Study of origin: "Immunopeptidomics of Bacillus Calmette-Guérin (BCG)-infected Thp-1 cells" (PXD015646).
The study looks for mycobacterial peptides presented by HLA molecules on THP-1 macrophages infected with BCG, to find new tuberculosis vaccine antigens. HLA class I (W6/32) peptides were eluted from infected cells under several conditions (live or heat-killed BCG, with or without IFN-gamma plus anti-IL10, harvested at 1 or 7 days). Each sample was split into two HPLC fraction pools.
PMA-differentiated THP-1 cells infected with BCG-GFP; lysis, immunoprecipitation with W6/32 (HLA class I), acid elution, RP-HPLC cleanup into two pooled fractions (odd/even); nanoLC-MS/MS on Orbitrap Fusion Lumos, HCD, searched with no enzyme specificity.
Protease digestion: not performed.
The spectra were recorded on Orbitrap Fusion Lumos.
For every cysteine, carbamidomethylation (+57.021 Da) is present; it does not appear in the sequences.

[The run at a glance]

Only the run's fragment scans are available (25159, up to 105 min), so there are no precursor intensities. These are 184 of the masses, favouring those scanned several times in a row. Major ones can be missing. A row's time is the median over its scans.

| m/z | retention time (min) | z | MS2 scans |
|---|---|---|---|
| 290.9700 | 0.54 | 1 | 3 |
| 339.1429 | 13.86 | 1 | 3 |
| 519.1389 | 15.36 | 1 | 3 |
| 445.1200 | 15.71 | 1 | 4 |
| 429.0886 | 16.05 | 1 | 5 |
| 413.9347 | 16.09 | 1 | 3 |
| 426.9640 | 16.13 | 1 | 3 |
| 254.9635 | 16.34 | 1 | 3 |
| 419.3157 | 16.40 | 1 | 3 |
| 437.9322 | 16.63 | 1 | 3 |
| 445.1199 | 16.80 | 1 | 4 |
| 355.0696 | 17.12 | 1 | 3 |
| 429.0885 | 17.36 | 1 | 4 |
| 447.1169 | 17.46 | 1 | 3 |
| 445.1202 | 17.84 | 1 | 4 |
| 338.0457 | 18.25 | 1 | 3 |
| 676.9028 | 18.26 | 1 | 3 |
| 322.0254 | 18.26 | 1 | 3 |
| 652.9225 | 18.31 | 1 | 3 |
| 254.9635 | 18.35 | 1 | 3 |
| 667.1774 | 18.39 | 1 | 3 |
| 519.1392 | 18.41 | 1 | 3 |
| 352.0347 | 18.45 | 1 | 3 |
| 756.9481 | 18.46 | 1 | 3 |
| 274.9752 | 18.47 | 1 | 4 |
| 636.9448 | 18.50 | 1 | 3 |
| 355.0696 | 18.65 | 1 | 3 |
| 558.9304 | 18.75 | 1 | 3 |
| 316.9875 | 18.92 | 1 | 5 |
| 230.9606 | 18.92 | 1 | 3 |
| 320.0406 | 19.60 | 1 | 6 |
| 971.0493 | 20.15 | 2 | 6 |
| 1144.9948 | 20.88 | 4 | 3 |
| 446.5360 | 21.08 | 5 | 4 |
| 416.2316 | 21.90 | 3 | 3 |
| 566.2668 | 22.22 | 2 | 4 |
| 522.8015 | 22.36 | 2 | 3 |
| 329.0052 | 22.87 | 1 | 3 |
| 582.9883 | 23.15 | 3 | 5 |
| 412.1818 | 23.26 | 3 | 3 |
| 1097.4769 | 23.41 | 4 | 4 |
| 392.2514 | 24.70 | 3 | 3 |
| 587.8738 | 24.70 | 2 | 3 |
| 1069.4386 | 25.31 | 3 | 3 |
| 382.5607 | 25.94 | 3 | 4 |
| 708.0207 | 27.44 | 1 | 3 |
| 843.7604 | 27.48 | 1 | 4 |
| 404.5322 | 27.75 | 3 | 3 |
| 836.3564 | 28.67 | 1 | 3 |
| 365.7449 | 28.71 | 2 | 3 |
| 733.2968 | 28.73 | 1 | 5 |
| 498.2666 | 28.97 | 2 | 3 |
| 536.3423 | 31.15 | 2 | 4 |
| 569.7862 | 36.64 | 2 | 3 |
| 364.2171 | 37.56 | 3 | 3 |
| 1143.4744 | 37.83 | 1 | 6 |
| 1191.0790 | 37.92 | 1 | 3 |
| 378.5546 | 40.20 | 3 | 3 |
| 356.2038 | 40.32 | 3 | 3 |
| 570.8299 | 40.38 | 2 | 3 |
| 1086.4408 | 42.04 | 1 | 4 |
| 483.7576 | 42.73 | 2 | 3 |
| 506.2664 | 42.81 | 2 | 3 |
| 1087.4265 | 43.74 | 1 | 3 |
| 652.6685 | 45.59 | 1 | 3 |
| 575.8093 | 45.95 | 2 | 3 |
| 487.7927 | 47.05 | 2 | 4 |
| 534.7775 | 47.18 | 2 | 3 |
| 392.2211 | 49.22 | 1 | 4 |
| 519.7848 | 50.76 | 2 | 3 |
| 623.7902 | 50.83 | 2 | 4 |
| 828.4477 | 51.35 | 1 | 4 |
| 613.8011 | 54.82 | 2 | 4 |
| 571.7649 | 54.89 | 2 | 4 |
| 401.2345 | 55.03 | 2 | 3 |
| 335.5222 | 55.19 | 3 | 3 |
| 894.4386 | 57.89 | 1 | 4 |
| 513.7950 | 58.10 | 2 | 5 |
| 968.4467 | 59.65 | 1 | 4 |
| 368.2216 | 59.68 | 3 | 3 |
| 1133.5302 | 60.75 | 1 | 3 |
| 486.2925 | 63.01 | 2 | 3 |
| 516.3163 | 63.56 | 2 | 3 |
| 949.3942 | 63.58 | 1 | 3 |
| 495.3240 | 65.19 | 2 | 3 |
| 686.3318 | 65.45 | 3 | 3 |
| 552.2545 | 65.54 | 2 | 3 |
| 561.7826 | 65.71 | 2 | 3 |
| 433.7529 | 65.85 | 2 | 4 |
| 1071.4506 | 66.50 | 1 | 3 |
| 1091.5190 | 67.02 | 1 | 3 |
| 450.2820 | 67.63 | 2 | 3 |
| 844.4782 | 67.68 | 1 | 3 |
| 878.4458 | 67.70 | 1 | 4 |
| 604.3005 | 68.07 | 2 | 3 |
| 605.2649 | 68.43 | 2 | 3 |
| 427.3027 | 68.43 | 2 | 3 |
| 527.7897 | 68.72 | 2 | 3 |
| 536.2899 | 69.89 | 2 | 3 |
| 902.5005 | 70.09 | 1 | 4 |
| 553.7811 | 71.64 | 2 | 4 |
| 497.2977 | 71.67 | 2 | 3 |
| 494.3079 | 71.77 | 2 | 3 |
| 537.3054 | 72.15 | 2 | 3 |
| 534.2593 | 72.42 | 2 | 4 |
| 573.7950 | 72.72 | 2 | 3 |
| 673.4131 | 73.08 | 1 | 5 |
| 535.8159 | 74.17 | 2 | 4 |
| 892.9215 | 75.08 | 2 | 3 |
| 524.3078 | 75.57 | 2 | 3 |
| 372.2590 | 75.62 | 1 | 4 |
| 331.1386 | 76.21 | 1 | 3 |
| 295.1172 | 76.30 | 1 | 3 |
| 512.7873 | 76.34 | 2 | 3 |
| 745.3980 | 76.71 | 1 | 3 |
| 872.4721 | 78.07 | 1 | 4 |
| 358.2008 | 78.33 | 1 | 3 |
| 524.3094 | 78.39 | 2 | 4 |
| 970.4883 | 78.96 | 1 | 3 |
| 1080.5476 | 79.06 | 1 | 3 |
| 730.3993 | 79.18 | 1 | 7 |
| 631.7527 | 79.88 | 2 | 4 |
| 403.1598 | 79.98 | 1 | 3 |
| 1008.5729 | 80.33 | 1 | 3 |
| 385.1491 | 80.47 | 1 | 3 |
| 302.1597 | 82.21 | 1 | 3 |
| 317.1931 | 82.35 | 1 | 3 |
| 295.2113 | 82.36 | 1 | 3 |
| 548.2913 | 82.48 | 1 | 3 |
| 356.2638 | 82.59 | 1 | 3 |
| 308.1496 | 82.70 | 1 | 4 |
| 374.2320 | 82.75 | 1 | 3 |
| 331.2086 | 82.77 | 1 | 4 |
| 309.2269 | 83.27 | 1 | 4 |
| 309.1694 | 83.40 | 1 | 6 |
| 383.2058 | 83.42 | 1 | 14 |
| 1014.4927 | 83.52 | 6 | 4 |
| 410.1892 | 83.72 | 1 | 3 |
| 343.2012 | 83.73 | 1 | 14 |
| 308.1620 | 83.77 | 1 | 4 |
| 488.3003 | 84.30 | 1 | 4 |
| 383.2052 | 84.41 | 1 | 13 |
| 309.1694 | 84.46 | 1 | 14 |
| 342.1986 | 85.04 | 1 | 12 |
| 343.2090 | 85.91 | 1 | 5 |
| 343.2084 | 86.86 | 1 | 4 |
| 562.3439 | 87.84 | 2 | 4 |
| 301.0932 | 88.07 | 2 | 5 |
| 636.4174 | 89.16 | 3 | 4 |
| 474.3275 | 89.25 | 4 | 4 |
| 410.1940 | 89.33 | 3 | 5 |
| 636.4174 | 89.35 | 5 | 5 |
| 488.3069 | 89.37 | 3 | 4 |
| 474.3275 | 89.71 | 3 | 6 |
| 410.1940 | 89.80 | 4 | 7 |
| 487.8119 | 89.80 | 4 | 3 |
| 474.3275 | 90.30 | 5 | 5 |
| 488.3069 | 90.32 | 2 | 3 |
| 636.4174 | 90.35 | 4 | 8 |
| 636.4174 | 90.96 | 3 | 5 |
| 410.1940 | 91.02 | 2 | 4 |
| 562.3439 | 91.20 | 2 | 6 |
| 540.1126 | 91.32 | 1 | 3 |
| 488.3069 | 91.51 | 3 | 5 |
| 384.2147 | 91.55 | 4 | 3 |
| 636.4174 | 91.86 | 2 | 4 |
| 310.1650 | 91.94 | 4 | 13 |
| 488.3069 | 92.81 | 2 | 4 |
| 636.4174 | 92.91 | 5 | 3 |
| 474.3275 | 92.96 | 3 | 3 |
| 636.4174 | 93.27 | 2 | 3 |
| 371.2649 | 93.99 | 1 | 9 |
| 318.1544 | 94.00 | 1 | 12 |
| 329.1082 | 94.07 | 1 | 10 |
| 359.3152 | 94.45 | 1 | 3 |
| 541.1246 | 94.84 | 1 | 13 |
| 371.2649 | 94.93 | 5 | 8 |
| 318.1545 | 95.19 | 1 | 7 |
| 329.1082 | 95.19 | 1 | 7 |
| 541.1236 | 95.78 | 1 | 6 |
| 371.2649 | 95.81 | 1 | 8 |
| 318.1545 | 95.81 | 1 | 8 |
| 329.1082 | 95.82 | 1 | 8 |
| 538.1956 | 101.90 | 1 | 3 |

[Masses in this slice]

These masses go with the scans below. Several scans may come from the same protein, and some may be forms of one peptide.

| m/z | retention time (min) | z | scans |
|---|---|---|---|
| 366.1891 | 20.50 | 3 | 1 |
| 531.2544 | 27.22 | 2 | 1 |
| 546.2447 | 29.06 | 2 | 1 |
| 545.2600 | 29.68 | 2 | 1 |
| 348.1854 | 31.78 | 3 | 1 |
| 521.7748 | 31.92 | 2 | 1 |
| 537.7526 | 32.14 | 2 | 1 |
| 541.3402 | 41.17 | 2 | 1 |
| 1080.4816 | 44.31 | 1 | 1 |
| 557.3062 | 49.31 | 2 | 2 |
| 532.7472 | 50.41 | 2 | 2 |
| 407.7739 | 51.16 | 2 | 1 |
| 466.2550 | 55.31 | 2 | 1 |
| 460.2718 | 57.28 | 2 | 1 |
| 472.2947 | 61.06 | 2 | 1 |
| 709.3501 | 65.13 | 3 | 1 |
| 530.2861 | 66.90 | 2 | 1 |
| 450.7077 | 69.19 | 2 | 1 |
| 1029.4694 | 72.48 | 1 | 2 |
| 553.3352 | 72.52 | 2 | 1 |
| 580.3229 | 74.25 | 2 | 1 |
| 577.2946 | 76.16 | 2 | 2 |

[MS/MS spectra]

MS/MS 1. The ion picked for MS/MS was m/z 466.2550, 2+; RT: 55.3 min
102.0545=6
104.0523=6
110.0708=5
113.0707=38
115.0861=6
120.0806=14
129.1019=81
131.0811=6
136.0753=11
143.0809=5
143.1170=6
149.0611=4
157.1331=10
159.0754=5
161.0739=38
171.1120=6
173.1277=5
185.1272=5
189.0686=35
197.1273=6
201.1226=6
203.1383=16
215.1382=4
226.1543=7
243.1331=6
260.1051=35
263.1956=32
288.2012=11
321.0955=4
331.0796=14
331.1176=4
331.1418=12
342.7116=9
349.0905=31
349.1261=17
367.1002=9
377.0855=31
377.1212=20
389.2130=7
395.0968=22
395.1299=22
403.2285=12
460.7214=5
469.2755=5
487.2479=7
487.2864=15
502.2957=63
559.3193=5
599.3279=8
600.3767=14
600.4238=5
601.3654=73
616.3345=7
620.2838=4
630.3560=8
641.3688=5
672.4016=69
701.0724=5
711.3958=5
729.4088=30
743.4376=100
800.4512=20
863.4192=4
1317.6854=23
Top hit: GMAAVVDRI
Assignment confidence: 99%
Other candidates: none found
Annotation: y(2) (288.2012) | y(3) (403.2285) | y(4) (502.2957) | y(5) (601.3654) | y(6) (672.4016) | y(7) (743.4376) | b(2) (189.0686) | b(3) (260.1051) | b(4) (331.1418) | a(2) (161.0739) | internal AA-CO (115.0861) | internal AA (143.0809) | internal AV-CO (143.1170) | internal AV (171.1120) | immonium M (104.0523)

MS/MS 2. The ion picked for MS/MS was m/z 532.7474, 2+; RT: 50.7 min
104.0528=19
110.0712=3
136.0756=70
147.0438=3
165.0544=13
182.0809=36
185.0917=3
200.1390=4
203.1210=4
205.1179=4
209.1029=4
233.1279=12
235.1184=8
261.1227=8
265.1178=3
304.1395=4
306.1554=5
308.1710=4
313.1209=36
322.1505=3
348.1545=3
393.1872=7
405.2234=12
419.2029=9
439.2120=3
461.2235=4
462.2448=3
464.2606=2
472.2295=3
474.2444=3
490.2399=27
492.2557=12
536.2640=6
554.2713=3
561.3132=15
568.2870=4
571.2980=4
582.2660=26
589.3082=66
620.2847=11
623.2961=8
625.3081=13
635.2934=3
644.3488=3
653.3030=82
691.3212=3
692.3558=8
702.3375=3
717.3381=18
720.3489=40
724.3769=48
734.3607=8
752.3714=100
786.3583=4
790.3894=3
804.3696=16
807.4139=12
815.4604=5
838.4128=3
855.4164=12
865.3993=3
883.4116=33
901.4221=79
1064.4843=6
Top hit: YPSPHAVMY
Assignment confidence: 99%
Other candidates: none found
Annotation: y(1) (182.0809) | y(2) (313.1209) | y(5) (620.2847) | y(6) (717.3381) | y(7) (804.3696) | y(8) (901.4221) | b(2) (261.1227) | b(3) (348.1545) | b(5) (582.2660) | b(6) (653.3030) | b(7) (752.3714) | b(8) (883.4116) | y(7)-H2O (786.3583) | b(6)-H2O (635.2934) | b(7)-H2O (734.3607) | b(8)-H2O (865.3993) | a(2) (233.1279) | a(5) (554.2713) | a(6) (625.3081) | a(7) (724.3769) | a(8) (855.4164) | precursor (1064.4843) | internal PS (185.0917) | internal HA (209.1029) | internal PH (235.1184) | internal SPH-H2O (304.1395) | internal PHA (306.1554) | internal HAV (308.1710) | internal SPH (322.1505) | internal SPHA (393.1872) | internal PHAV (405.2234) | internal PSPH (419.2029) | internal HAVM (439.2120) | internal PSPHA (490.2399) | internal PHAVM (536.2640) | internal PSPHAV (589.3082) | immonium M (104.0528) | immonium H (110.0712) | immonium Y (136.0756)

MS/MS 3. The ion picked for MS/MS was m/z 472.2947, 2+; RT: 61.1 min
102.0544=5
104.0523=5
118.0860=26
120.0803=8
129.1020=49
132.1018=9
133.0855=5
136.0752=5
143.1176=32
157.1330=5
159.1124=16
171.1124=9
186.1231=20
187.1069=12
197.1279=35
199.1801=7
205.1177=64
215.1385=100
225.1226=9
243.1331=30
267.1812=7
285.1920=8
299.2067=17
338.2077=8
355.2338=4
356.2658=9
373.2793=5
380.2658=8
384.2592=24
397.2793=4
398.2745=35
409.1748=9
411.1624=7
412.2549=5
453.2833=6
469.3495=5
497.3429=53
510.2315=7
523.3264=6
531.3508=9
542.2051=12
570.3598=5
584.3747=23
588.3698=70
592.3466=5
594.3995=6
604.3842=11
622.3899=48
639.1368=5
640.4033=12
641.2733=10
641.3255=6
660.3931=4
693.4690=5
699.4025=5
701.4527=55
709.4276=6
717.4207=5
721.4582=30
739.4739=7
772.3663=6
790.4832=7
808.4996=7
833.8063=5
Top hit: ELLGKVVSV
Assignment confidence: 99%
Other candidates: none found
Annotation: y(1) (118.0860) | y(2) (205.1177) | y(5) (531.3508) | y(6) (588.3698) | y(7) (701.4527) | b(2) (243.1331) | b(6) (640.4033) | b(7) (739.4739) | y(2)-H2O (187.1069) | y(6)-H2O (570.3598) | b(2)-H2O (225.1226) | b(3)-H2O (338.2077) | b(5)-H2O (523.3264) | b(6)-H2O (622.3899) | b(7)-H2O (721.4582) | a(1) (102.0544) | a(2) (215.1385) | internal LG-CO (143.1176) | internal LG (171.1124) | internal GK (186.1231) | internal GKV (285.1920) | internal LGK (299.2067) | internal GKVV (384.2592) | internal LGKV (398.2745)

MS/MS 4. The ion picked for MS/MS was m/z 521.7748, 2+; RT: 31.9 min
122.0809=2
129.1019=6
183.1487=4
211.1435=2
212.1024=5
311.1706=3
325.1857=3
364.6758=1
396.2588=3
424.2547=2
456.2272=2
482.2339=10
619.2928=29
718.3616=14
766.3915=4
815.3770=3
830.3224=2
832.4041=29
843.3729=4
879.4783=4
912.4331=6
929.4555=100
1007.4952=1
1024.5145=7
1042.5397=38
Top hit: LPNVHGRSY
Assignment confidence: 99%
Other candidates: none found
Annotation: y(4) (482.2339) | y(5) (619.2928) | y(6) (718.3616) | y(7) (832.4041) | y(8) (929.4555) | b(2) (211.1435) | b(3) (325.1857) | b(4) (424.2547) | y(7)-NH3 (815.3770) | y(8)-NH3 (912.4331) | y(8)-H2O++ (456.2272) | a(2) (183.1487) | a(4) (396.2588) | precursor (1042.5397) | internal PN (212.1024) | internal PNV (311.1706)

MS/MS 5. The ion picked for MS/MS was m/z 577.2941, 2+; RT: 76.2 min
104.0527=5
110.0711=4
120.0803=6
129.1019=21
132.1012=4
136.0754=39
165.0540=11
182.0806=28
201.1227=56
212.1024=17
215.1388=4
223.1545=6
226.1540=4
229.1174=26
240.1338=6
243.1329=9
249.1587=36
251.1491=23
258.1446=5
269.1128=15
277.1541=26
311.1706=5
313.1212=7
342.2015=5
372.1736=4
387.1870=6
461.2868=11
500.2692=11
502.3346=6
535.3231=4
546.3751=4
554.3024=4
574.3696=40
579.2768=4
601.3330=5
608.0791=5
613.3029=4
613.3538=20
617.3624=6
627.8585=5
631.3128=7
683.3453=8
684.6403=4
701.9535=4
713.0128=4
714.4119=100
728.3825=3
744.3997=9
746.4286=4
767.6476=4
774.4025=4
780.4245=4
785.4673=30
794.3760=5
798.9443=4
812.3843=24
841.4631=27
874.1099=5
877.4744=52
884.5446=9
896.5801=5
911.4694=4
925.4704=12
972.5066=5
Top hit: DLLEEKIMY
Assignment confidence: 99%
Other candidates: none found
Annotation: y(1) (182.0806) | y(2) (313.1212) | y(4) (554.3024) | y(5) (683.3453) | y(6) (812.3843) | y(7) (925.4704) | b(2) (229.1174) | b(3) (342.2015) | b(6) (728.3825) | b(7) (841.4631) | b(8) (972.5066) | y(6)-H2O (794.3760) | a(2) (201.1227) | internal LEE (372.1736) | internal EEK (387.1870) | internal LEEK (500.2692) | immonium M (104.0527) | immonium Y (136.0754)
Likely also present: YLYPDITRL/2 at m/z 577.32, with y(1) (132.1012) | b(2) (277.1541) | y(4) (502.3346) | y(5) (617.3624) | y(6) (714.4119) | y(7) (877.4744)

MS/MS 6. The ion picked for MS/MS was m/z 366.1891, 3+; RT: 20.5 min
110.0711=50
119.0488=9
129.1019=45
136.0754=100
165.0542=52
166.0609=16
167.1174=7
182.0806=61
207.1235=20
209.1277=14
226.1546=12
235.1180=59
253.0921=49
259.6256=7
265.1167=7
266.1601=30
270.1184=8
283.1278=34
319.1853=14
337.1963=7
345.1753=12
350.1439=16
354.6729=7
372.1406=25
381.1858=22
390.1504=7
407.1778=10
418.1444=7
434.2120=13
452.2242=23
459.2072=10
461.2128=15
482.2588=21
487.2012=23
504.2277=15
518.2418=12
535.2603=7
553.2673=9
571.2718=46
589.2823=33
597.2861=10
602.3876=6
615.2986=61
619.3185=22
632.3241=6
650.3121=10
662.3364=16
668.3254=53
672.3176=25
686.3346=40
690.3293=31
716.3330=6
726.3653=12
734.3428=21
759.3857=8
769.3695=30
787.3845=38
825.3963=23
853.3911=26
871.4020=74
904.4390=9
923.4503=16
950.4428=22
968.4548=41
Top hit: KPHDHKATY
Assignment confidence: 99%
Other candidates: none found
Annotation: y(1) (182.0806) | y(2) (283.1278) | y(4) (482.2588) | y(5) (619.3185) | y(6) (734.3428) | y(7) (871.4020) | y(8) (968.4548) | b(2) (226.1546) | b(5) (615.2986) | y(2)-H2O (265.1167) | y(6)-H2O (716.3330) | y(7)-H2O (853.3911) | y(8)-H2O (950.4428) | b(2)-NH3 (209.1277) | b(4)-NH3 (461.2128) | b(5)-H2O (597.2861) | b(6)-NH3 (726.3653) | internal HKA (337.1963) | internal PHD (350.1439) | internal DHK (381.1858) | internal HDH (390.1504) | internal DHKA (452.2242) | internal PHDH (487.2012) | internal HDHK (518.2418) | internal PHDHKA (686.3346) | immonium H (110.0711) | immonium Y (136.0754)

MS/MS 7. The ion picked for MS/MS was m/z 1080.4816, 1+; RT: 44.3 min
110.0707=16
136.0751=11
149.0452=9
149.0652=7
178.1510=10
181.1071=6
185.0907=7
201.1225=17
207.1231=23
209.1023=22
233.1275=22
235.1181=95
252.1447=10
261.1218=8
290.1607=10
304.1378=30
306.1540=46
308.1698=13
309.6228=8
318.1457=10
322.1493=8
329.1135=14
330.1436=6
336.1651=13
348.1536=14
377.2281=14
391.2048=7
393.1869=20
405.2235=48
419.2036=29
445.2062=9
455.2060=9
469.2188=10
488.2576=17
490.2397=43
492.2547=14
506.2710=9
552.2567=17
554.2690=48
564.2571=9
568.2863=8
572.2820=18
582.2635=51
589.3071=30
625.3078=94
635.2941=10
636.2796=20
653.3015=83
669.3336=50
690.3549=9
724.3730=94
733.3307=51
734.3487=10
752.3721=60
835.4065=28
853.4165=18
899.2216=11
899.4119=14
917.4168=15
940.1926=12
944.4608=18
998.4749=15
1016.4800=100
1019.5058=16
Against scan 2, the neutral mass is about 15.99 Da heavier. Shared peaks include scan 2's b(2), b(3), b(5), b(6) and b(7). Moved by the same mass: scan 2's b(8) to 899.4119, y(2) to 329.1135, y(5) to 636.2796, y(6) to 733.3307, y(8) to 917.4168.
Top hit: YPSPHAVM(ox)Y
Assignment confidence: 99%
Other candidates: none found
Annotation: y(2) (329.1135) | y(5) (636.2796) | y(6) (733.3307) | y(8) (917.4168) | b(2) (261.1218) | b(3) (348.1536) | b(4) (445.2062) | b(5) (582.2635) | b(6) (653.3015) | b(7) (752.3721) | b(8) (899.4119) | y(5)-CH4SO (572.2820) | y(6)-CH4SO (669.3336) | y(8)-CH4SO (853.4165) | b(5)-H2O (564.2571) | b(6)-H2O (635.2941) | b(8)-CH4SO (835.4065) | a(2) (233.1275) | a(5) (554.2690) | a(6) (625.3078) | a(7) (724.3730) | precursor-CH4SO (1016.4800) | internal SPH-H2O (304.1378) | internal PHA (306.1540) | internal HAV (308.1698) | internal AVM(ox) (318.1457) | internal SPH (322.1493) | internal SPHA (393.1869) | internal PHAV (405.2235) | internal PSPH (419.2036) | internal HAVM(ox) (455.2060) | internal PSPHA (490.2397) | internal PHAVM(ox) (552.2567) | internal PSPHAV (589.3071) | immonium H (110.0707) | immonium Y (136.0751)

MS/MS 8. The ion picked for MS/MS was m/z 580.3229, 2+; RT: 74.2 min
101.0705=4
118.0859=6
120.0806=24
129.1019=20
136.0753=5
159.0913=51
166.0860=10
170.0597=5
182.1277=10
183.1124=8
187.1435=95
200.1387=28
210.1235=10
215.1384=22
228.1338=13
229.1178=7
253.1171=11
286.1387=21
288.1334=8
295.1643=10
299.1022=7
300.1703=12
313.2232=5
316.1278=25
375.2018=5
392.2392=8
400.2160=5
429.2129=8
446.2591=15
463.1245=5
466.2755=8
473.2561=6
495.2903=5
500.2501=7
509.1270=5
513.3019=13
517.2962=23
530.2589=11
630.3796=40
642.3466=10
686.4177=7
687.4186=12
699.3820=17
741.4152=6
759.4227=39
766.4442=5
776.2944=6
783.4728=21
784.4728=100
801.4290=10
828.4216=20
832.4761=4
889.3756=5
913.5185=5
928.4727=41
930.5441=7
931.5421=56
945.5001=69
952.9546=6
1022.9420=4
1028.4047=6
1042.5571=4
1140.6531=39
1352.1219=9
Top hit: TLWEIAKAEV
Assignment confidence: 98%
Other candidates: none found
Annotation: y(1) (118.0859) | y(4) (446.2591) | y(5) (517.2962) | y(6) (630.3796) | y(7) (759.4227) | y(8) (945.5001) | y(8)++ (473.2561) | b(2) (215.1384) | b(4) (530.2589) | b(8) (913.5185) | b(9) (1042.5571) | y(2)-H2O (229.1178) | y(7)-H2O (741.4152) | y(8)-NH3 (928.4727) | a(2) (187.1435) | internal AK (200.1387) | internal WE-CO (288.1334) | internal LW (300.1703) | internal IAK (313.2232) | internal WE (316.1278) | internal AKAE (400.2160) | internal LWE (429.2129) | internal WEIA (500.2501) | immonium W (159.0913)

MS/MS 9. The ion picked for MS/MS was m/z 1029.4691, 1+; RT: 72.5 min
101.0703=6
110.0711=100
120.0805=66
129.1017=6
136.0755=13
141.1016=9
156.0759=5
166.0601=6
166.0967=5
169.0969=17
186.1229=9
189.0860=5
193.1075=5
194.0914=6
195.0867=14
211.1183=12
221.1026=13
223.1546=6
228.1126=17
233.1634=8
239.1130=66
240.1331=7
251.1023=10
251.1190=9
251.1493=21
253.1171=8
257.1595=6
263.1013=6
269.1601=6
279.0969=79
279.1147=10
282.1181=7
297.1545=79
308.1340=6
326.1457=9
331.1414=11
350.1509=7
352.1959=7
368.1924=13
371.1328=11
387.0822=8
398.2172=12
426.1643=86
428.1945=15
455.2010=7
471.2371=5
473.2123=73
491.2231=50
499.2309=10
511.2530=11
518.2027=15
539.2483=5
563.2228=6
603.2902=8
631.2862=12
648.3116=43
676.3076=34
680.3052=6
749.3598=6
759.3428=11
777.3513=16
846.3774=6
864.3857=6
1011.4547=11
Top hit: YDFIHTSF
Assignment confidence: 99%
Other candidates: none found
Annotation: y(2) (253.1171) | y(4) (491.2231) | b(2) (279.0969) | b(3) (426.1643) | b(4) (539.2483) | b(5) (676.3076) | b(6) (777.3513) | b(7) (864.3857) | y(4)-H2O (473.2123) | b(6)-H2O (759.3428) | b(7)-H2O (846.3774) | a(2) (251.1023) | a(4) (511.2530) | a(5) (648.3116) | a(6) (749.3598) | precursor-H2O (1011.4547) | internal TS (189.0860) | internal HT-CO (211.1183) | internal HT-H2O (221.1026) | internal IH-CO (223.1546) | internal HT (239.1130) | internal IH (251.1493) | internal DF (263.1013) | internal HTS-H2O (308.1340) | internal HTS (326.1457) | internal IHT (352.1959) | internal FIH (398.2172) | immonium H (110.0711) | immonium F (120.0805) | immonium Y (136.0755)

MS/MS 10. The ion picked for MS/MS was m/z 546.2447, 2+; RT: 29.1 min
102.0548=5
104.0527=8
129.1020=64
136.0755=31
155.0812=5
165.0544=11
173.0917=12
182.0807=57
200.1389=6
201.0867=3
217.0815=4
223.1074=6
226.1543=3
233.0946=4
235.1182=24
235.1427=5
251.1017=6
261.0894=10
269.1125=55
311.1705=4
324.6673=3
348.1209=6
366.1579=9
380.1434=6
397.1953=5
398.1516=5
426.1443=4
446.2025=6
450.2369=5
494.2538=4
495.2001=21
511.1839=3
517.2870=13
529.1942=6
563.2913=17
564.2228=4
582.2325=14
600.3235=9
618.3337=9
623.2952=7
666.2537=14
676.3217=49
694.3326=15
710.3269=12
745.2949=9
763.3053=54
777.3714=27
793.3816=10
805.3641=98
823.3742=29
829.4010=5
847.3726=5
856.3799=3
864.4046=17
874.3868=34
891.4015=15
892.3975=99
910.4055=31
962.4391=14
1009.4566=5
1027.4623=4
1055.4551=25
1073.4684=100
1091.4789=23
Top hit: EAKPHMESY
Assignment confidence: 99%
Other candidates: none found
Annotation: y(1) (182.0807) | y(2) (269.1125) | y(3) (398.1516) | y(4) (529.1942) | y(5) (666.2537) | y(6) (763.3053) | y(7) (891.4015) | y(7)++ (446.2025) | y(8) (962.4391) | b(2) (201.0867) | b(5) (563.2913) | b(6) (694.3326) | b(7) (823.3742) | b(8) (910.4055) | y(2)-H2O (251.1017) | y(3)-H2O (380.1434) | y(4)-H2O (511.1839) | y(6)-H2O (745.2949) | b(3)-H2O (311.1705) | b(6)-H2O (676.3217) | b(7)-H2O (805.3641) | b(8)-H2O (892.3975) | a(1) (102.0548) | a(2) (173.0917) | precursor (1091.4789) | internal AK (200.1389) | internal ES (217.0815) | internal KP (226.1543) | internal ME-CO (233.0946) | internal PH (235.1182) | internal ME (261.0894) | internal MES (348.1209) | internal PHM (366.1579) | internal KPHM (494.2538) | internal PHME (495.2001) | internal PHMES (582.2325) | immonium M (104.0527) | immonium Y (136.0755)

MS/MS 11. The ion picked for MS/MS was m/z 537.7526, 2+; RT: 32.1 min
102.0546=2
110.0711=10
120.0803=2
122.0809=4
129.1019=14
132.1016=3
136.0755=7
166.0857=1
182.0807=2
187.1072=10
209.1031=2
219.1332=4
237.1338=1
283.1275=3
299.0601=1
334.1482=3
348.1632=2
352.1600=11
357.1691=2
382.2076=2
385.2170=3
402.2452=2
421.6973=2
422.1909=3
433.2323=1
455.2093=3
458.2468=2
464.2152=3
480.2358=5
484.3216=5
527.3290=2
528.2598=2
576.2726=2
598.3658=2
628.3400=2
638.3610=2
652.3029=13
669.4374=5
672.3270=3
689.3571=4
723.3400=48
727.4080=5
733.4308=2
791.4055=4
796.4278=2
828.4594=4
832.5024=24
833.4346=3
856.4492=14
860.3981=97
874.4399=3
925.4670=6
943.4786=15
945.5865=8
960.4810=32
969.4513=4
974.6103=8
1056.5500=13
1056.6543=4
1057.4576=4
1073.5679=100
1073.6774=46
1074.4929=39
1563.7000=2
Top hit: DVHADRNTF
Assignment confidence: 99%
Other candidates: none found
Annotation: y(1) (166.0857) | y(5) (652.3029) | y(6) (723.3400) | y(7) (860.3981) | y(8)++ (480.2358) | b(3) (352.1600) | b(8)++ (455.2093) | y(7)-H2O++ (421.6973) | y(7)-NH3++ (422.1909) | b(3)-H2O (334.1482) | a(2) (187.1072) | precursor (1074.4929) | immonium H (110.0711) | immonium F (120.0803)
Likely also present: RLDASENRL/2 at m/z 537.29, with y(1) (132.1016) | b(3) (385.2170) | y(3) (402.2452) | b(6) (672.3270) | y(6) (689.3571)

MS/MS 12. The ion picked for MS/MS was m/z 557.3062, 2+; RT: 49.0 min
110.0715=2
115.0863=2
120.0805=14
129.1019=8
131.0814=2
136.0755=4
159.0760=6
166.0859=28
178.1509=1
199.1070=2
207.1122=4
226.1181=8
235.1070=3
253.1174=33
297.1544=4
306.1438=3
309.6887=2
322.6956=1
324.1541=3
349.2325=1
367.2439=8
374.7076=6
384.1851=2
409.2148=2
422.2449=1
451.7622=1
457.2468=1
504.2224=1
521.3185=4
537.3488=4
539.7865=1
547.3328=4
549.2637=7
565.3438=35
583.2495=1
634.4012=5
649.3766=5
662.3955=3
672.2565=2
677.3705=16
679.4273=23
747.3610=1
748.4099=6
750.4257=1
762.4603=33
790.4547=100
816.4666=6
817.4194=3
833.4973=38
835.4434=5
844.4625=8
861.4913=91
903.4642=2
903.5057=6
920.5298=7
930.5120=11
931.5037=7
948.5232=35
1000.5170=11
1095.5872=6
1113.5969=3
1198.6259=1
Top hit: LPRPTPQASF
Assignment confidence: 99%
Other candidates: none found
Annotation: y(1) (166.0859) | y(2) (253.1174) | y(3) (324.1541) | y(5) (549.2637) | y(7) (747.3610) | y(8) (903.4642) | y(9) (1000.5170) | b(3) (367.2439) | b(5) (565.3438) | b(6) (662.3955) | b(7) (790.4547) | b(8) (861.4913) | b(9) (948.5232) | y(2)-H2O (235.1070) | y(3)-H2O (306.1438) | b(3)-H2O (349.2325) | b(5)-H2O (547.3328) | b(6)-H2O++ (322.6956) | b(8)-NH3 (844.4625) | b(8)-H2O++ (422.2449) | b(9)-H2O (930.5120) | b(9)-NH3 (931.5037) | a(5) (537.3488) | a(6) (634.4012) | a(7) (762.4603) | a(8) (833.4973) | a(9) (920.5298) | precursor (1113.5969) | internal AS-CO (131.0814) | internal AS (159.0760) | internal PT (199.1070) | internal PQ (226.1181) | internal PQA (297.1544) | internal PQAS (384.1851) | internal PRPTPQ (677.3705) | immonium F (120.0805)

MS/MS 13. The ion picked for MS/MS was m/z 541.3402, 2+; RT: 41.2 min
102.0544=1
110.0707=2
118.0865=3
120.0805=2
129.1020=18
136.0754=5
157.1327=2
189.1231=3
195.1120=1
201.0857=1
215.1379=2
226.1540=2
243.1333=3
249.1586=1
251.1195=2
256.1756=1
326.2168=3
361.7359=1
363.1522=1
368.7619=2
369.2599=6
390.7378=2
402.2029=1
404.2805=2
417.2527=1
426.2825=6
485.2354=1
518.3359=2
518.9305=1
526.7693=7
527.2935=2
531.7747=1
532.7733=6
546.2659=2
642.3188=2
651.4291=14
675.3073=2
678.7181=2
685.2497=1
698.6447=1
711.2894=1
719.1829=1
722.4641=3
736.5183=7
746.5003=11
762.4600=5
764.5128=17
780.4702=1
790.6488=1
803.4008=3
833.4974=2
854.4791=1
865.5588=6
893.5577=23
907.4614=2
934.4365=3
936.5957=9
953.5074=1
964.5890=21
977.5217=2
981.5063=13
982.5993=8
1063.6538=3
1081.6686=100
Top hit: RVLGPKIEAV
Assignment confidence: 99%
Other candidates: none found
Annotation: y(1) (118.0865) | y(2) (189.1231) | b(2) (256.1756) | b(3) (369.2599) | b(4) (426.2825) | b(6) (651.4291) | b(6)++ (326.2168) | b(7) (764.5128) | b(8) (893.5577) | b(9) (964.5890) | b(7)-H2O (746.5003) | a(7) (736.5183) | a(8) (865.5588) | a(9) (936.5957) | precursor (1081.6686) | immonium E (102.0544)

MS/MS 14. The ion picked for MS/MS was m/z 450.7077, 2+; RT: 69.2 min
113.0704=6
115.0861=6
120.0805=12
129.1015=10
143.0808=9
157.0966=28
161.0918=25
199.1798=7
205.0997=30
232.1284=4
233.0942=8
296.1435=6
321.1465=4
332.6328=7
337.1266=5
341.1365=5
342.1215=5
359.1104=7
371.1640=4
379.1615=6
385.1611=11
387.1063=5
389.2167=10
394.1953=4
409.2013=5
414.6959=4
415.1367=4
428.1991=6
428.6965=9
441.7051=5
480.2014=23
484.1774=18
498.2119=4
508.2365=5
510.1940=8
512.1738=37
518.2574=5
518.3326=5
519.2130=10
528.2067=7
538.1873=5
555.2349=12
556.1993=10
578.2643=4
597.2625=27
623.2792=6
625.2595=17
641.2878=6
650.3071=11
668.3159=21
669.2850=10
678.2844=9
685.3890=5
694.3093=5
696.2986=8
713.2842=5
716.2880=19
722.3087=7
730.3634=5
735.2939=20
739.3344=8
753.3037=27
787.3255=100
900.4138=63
Top hit: not identified

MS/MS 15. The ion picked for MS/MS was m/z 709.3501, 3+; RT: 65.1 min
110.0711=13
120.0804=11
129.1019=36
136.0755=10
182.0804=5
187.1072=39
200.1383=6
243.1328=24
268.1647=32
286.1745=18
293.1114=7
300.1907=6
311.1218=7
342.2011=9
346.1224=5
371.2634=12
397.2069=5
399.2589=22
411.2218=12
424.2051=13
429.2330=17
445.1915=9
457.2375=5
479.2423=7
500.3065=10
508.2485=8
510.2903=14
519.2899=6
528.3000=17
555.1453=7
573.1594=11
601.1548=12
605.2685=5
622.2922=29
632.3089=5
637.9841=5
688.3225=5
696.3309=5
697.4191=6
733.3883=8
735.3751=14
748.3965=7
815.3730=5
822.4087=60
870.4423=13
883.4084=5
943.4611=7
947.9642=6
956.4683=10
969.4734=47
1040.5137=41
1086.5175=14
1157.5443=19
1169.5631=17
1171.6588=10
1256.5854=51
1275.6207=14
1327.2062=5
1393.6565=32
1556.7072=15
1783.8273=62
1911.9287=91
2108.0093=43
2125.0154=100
Top hit: DVKNLYHSEAFSINFRDA
Assignment confidence: 99%
Other candidates: none found
Annotation: y(4) (508.2485) | y(5) (622.2922) | y(6) (735.3751) | y(7) (822.4087) | y(8) (969.4734) | y(9) (1040.5137) | y(10) (1169.5631) | y(11) (1256.5854) | y(12) (1393.6565) | y(13) (1556.7072) | y(15) (1783.8273) | y(16) (1911.9287) | y(16)++ (956.4683) | y(16)+++ (637.9841) | b(4) (457.2375) | b(6) (733.3883) | b(7) (870.4423) | b(8)++ (479.2423) | b(9) (1086.5175) | b(10) (1157.5443) | b(12)++ (696.3309) | y(5)-NH3 (605.2685) | y(12)-H2O++ (688.3225) | y(15)-H2O++ (883.4084) | y(16)-NH3++ (947.9642) | a(2) (187.1072) | internal KNLY (519.2899) | immonium H (110.0711) | immonium F (120.0804) | immonium Y (136.0755)

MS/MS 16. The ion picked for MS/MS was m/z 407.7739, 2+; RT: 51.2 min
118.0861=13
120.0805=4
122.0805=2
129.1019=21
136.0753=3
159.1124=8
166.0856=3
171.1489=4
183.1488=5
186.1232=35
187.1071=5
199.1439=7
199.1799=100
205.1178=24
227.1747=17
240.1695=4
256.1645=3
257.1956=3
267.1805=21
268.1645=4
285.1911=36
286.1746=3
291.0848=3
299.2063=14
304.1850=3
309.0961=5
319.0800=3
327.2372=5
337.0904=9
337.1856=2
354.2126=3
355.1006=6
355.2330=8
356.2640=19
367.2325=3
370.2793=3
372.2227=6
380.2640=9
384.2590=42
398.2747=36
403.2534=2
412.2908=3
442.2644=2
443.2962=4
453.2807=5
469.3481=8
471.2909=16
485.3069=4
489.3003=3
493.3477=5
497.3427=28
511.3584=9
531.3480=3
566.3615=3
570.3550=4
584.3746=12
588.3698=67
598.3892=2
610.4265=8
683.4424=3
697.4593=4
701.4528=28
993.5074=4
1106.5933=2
Relative to scan 3, the neutral mass is about 129.04 Da lighter. The peaks in common include that scan's y(1), y(2), y(5), y(6) and y(7). Moved by the same mass: scan 3's b(6) to 511.3584 (b(5) here), b(7) to 610.4265 (b(6) here).
Top hit: LLGKVVSV
Assignment confidence: 99%
Other candidates: none found
Annotation: y(1) (118.0861) | y(2) (205.1178) | y(3) (304.1850) | y(4) (403.2534) | y(5) (531.3480) | y(6) (588.3698) | y(7) (701.4528) | b(2) (227.1747) | b(4) (412.2908) | b(5) (511.3584) | b(6) (610.4265) | b(7) (697.4593) | y(2)-H2O (187.1071) | y(3)-H2O (286.1746) | y(6)-H2O (570.3550) | y(7)-H2O (683.4424) | b(5)-H2O (493.3477) | a(2) (199.1799) | internal VV-CO (171.1489) | internal GK (186.1232) | internal VV (199.1439) | internal GKV (285.1911) | internal LGK (299.2063) | internal KVV (327.2372) | internal GKVV (384.2590) | internal LGKV (398.2747)

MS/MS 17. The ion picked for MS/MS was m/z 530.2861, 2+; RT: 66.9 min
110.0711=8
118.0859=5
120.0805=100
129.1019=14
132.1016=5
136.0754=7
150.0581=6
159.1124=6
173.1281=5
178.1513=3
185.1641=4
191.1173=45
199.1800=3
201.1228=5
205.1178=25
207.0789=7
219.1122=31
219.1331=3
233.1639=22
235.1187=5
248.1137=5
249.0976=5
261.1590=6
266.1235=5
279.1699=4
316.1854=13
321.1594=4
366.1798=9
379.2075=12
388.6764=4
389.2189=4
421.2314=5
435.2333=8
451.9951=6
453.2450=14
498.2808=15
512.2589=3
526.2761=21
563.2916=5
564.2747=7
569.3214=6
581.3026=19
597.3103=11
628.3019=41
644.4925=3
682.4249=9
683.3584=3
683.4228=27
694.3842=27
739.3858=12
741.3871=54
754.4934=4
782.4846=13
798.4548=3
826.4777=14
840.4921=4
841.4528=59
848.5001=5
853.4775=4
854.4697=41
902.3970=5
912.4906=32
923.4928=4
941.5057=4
Top hit: FAFIQHPSL
Assignment confidence: 99%
Other candidates: none found
Annotation: y(1) (132.1016) | y(2) (219.1331) | y(3) (316.1854) | y(4) (453.2450) | y(5) (581.3026) | y(6) (694.3842) | y(7) (841.4528) | y(7)++ (421.2314) | y(8) (912.4906) | b(2) (219.1122) | b(3) (366.1798) | y(2)-H2O (201.1228) | y(4)-H2O (435.2333) | y(5)-H2O (563.2916) | y(5)-NH3 (564.2747) | a(2) (191.1173) | internal FI-CO (233.1639) | internal HP (235.1187) | internal FI (261.1590) | internal QH (266.1235) | internal IQH (379.2075) | internal FIQ (389.2189) | internal FIQH (526.2761) | immonium H (110.0711) | immonium F (120.0805)

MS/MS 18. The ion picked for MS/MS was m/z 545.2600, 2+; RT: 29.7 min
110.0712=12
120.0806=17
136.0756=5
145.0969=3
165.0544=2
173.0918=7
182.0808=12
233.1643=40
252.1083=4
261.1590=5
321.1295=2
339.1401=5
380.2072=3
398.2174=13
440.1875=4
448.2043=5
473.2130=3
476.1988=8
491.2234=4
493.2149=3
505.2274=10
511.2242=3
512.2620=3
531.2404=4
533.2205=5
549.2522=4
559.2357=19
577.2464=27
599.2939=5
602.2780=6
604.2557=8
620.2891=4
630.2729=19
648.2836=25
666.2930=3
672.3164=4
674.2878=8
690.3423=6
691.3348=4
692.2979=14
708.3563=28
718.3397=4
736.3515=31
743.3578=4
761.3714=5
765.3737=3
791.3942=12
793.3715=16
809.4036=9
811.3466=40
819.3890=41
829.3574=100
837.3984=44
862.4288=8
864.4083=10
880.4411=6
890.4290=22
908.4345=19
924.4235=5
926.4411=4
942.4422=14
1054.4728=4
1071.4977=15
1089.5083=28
Top hit: FIHNSHTAY
Assignment confidence: 99%
Other candidates: none found
Annotation: y(1) (182.0808) | y(4) (491.2234) | y(6) (692.2979) | y(7) (829.3574) | y(8) (942.4422) | b(2) (261.1590) | b(3) (398.2174) | b(4) (512.2620) | b(5) (599.2939) | b(6) (736.3515) | b(7) (837.3984) | b(8) (908.4345) | y(4)-H2O (473.2130) | y(6)-H2O (674.2878) | y(7)-H2O (811.3466) | y(8)-H2O (924.4235) | b(3)-H2O (380.2072) | b(6)-H2O (718.3397) | b(7)-H2O (819.3890) | b(8)-H2O (890.4290) | a(2) (233.1643) | a(6) (708.3563) | a(7) (809.4036) | a(8) (880.4411) | precursor (1089.5083) | internal TA-CO (145.0969) | internal TA (173.0918) | internal HN (252.1083) | internal HNS-H2O (321.1295) | internal HNS (339.1401) | internal NSHT (440.1875) | internal HNSH (476.1988) | immonium H (110.0712) | immonium F (120.0806) | immonium Y (136.0756)

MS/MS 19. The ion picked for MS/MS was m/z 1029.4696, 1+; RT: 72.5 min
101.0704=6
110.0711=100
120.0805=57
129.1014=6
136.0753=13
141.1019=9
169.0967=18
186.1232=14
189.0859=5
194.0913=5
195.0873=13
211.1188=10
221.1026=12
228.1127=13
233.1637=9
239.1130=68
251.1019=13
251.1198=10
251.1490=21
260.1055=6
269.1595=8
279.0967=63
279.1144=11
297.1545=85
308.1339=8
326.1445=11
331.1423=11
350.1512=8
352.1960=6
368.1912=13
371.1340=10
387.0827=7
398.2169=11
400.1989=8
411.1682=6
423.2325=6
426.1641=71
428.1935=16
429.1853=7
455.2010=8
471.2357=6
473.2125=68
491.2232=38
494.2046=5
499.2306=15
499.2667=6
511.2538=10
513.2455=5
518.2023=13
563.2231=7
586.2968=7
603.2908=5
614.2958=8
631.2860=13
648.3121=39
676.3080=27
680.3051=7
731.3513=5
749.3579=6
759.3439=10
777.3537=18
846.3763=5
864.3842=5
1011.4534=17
Same precursor as scan 9 and at about the same time. Shared peaks include scan 9's b(2), b(3), b(5), b(6), b(7) and y(4).
Top hit: YDFIHTSF
Assignment confidence: 99%
Other candidates: none found
Annotation: y(4) (491.2232) | b(2) (279.0967) | b(3) (426.1641) | b(5) (676.3080) | b(6) (777.3537) | b(7) (864.3842) | y(4)-H2O (473.2125) | y(5)-H2O (586.2968) | b(6)-H2O (759.3439) | b(7)-H2O (846.3763) | a(2) (251.1019) | a(5) (648.3121) | a(6) (749.3579) | precursor-H2O (1011.4534) | internal TS (189.0859) | internal HT-CO (211.1188) | internal HT-H2O (221.1026) | internal HT (239.1130) | internal IH (251.1490) | internal HTS-H2O (308.1339) | internal HTS (326.1445) | internal IHT (352.1960) | internal FIH (398.2169) | internal FIHT (499.2667) | internal DFIH (513.2455) | immonium H (110.0711) | immonium F (120.0805) | immonium Y (136.0753)

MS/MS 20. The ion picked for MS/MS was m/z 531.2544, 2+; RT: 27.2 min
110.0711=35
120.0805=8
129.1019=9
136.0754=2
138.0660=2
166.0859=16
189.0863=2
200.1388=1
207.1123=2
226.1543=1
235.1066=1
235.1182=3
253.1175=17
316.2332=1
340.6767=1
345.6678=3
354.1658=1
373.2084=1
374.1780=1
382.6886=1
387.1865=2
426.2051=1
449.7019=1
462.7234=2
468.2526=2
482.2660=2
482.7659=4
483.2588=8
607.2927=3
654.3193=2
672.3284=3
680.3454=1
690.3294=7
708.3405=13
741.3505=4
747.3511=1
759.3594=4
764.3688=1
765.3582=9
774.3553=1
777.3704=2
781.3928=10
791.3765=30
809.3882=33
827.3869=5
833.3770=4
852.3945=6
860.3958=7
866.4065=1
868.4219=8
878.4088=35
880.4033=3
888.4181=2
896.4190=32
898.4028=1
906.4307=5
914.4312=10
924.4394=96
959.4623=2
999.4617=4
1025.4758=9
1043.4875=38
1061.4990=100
Top hit: HPRESTTSF
Assignment confidence: 99%
Other candidates: none found
Annotation: y(1) (166.0859) | y(2) (253.1175) | y(3) (354.1658) | y(7) (827.3869) | y(8) (924.4394) | y(8)++ (462.7234) | b(2) (235.1182) | b(5) (607.2927) | b(6) (708.3405) | b(7) (809.3882) | b(8) (896.4190) | y(2)-H2O (235.1066) | y(8)-H2O (906.4307) | b(3)-H2O (373.2084) | b(6)-H2O (690.3294) | b(6)-H2O++ (345.6678) | b(7)-H2O (791.3765) | b(8)-H2O (878.4088) | a(6) (680.3454) | a(7) (781.3928) | a(8) (868.4219) | precursor (1061.4990) | internal ST (189.0863) | internal PRESTT (672.3284) | immonium H (110.0711) | immonium F (120.0805)

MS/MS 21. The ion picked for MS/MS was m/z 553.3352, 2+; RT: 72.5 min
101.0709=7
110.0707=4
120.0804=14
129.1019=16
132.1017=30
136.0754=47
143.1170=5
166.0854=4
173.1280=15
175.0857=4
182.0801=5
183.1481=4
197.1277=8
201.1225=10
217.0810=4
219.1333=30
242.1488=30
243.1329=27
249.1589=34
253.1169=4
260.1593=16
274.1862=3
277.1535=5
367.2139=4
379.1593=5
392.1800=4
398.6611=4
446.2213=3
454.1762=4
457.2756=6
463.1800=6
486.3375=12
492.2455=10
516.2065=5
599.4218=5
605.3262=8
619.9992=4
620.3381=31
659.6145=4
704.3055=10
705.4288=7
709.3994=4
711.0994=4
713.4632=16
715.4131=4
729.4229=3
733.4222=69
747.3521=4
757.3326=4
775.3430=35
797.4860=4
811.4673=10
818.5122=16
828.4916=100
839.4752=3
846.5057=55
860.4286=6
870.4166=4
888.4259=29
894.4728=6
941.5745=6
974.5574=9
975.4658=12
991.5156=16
Top hit: KLSQYLIQL
Assignment confidence: 99%
Other candidates: none found
Annotation: y(1) (132.1017) | y(2) (260.1593) | b(4) (457.2756) | b(5) (620.3381) | b(6) (733.4222) | b(6)++ (367.2139) | b(7) (846.5057) | b(8) (974.5574) | y(2)-H2O (242.1488) | y(2)-NH3 (243.1329) | b(6)-H2O (715.4131) | b(7)-H2O (828.4916) | a(6) (705.4288) | a(7) (818.5122) | internal LS-CO (173.1280) | internal LS (201.1225) | internal YL-CO (249.1589) | internal YL (277.1535) | internal SQY (379.1593) | internal LSQY (492.2455) | immonium Q (101.0709) | immonium Y (136.0754)

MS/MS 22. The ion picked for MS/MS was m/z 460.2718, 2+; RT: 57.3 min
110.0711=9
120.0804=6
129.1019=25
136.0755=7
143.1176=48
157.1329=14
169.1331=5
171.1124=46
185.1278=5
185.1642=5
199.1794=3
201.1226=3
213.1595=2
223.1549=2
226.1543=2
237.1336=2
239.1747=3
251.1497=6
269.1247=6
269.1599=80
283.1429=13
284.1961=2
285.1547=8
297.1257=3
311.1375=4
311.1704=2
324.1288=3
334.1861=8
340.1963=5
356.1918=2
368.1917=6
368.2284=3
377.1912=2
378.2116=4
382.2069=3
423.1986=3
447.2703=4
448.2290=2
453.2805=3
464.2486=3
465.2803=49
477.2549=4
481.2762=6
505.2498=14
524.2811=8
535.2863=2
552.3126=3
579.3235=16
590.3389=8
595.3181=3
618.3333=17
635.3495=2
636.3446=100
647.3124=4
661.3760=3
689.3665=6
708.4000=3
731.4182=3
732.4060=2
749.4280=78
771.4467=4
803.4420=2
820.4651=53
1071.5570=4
Top hit: VAIGNPVHL
Assignment confidence: 99%
Other candidates: none found
Annotation: y(2) (269.1599) | y(3) (368.2284) | y(4) (465.2803) | y(5) (579.3235) | y(6) (636.3446) | y(7) (749.4280) | y(8) (820.4651) | b(2) (171.1124) | b(3) (284.1961) | b(6) (552.3126) | y(2)-H2O (251.1497) | y(4)-H2O (447.2703) | y(7)-NH3 (732.4060) | y(8)-NH3 (803.4420) | b(6)-NH3 (535.2863) | a(2) (143.1176) | internal AI-CO (157.1329) | internal AI (185.1278) | internal VH (237.1336) | internal GNP (269.1247) | internal IGN (285.1547) | internal NPV (311.1704) | internal PVH (334.1861) | internal AIGN (356.1918) | internal GNPV (368.1917) | internal IGNP (382.2069) | internal NPVH (448.2290) | immonium H (110.0711)

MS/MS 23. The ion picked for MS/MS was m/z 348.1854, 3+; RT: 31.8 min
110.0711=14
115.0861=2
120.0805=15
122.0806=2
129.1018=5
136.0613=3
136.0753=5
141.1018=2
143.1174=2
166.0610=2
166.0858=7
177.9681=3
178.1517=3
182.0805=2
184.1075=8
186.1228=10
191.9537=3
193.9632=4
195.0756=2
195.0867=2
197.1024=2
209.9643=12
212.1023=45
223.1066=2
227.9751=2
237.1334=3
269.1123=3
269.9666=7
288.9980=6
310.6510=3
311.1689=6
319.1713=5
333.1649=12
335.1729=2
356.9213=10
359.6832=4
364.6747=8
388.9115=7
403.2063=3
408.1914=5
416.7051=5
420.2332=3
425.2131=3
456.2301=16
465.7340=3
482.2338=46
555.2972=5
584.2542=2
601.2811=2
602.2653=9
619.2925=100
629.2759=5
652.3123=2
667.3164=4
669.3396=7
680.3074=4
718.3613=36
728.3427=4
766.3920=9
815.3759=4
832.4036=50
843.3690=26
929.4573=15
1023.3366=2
The same neutral mass as scan 4, in a different charge state and at about the same time. Shared peaks include that scan's y(4), y(5), y(6), y(7) and y(8).
Top hit: LPNVHGRSY
Assignment confidence: 99%
Other candidates: none found
Annotation: y(1) (182.0805) | y(2) (269.1123) | y(3) (425.2131) | y(4) (482.2338) | y(5) (619.2925) | y(6) (718.3613) | y(6)++ (359.6832) | y(7) (832.4036) | y(7)++ (416.7051) | y(8) (929.4573) | y(5)-H2O (601.2811) | y(5)-NH3 (602.2653) | y(7)-NH3 (815.3759) | y(8)-H2O++ (456.2301) | internal PN-CO (184.1075) | internal HG (195.0867) | internal PN (212.1023) | internal VH (237.1334) | internal PNV (311.1689) | immonium H (110.0711) | immonium Y (136.0753)

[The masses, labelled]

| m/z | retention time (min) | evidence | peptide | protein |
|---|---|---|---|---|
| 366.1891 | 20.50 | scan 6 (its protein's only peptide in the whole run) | KPHDHKATY | RBBP6 (rests on one peptide) |
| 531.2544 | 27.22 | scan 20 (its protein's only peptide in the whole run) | HPRESTTSF | EPOP (rests on one peptide) |
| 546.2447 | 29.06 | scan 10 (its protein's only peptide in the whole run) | EAKPHMESY | P3H2 (rests on one peptide) |
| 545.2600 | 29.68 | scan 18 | FIHNSHTAY | FNDC3B |
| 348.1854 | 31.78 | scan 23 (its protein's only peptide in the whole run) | LPNVHGRSY | AIMP2 (rests on one peptide) |
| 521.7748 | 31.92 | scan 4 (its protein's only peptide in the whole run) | LPNVHGRSY | AIMP2 (rests on one peptide) |
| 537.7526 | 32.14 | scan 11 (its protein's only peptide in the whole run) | DVHADRNTF | AMPD2 (rests on one peptide) |
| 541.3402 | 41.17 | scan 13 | RVLGPKIEAV | HDGFL2 |
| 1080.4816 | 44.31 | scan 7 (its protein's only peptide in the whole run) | YPSPHAVM(ox)Y | SRF (rests on one peptide) |
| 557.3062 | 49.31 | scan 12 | LPRPTPQASF | DAB2 |
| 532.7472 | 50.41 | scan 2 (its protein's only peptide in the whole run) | YPSPHAVMY | SRF (rests on one peptide) |
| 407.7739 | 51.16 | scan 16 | LLGKVVSV | ARID4A |
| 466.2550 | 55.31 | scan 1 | GMAAVVDRI | HK2 |
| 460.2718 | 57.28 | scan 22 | VAIGNPVHL | ZFHX3 |
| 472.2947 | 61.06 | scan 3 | ELLGKVVSV | ARID4A |
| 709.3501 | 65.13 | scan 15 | DVKNLYHSEAFSINFRDA | SERPINA1 of Bos taurus, a contaminant |
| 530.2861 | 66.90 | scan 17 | FAFIQHPSL | NIPBL |
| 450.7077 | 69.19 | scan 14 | unassigned | - |
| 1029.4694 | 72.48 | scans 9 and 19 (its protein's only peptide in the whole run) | YDFIHTSF | ERCC4 (rests on one peptide) |
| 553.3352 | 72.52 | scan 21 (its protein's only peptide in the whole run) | KLSQYLIQL | PIK3CA (rests on one peptide) |
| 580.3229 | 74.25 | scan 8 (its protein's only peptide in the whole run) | TLWEIAKAEV | DYNC2LI1 (rests on one peptide) |
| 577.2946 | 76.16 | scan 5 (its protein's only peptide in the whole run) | DLLEEKIMY | GNA14 (or a close relative) (rests on one peptide) |

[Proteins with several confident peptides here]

- Scans 3 and 16: 2 peptides of AT-rich interactive domain-containing protein 4A (ARID4A, P29374, Homo sapiens). These scans cover residues 173-181 of its 1257 residues.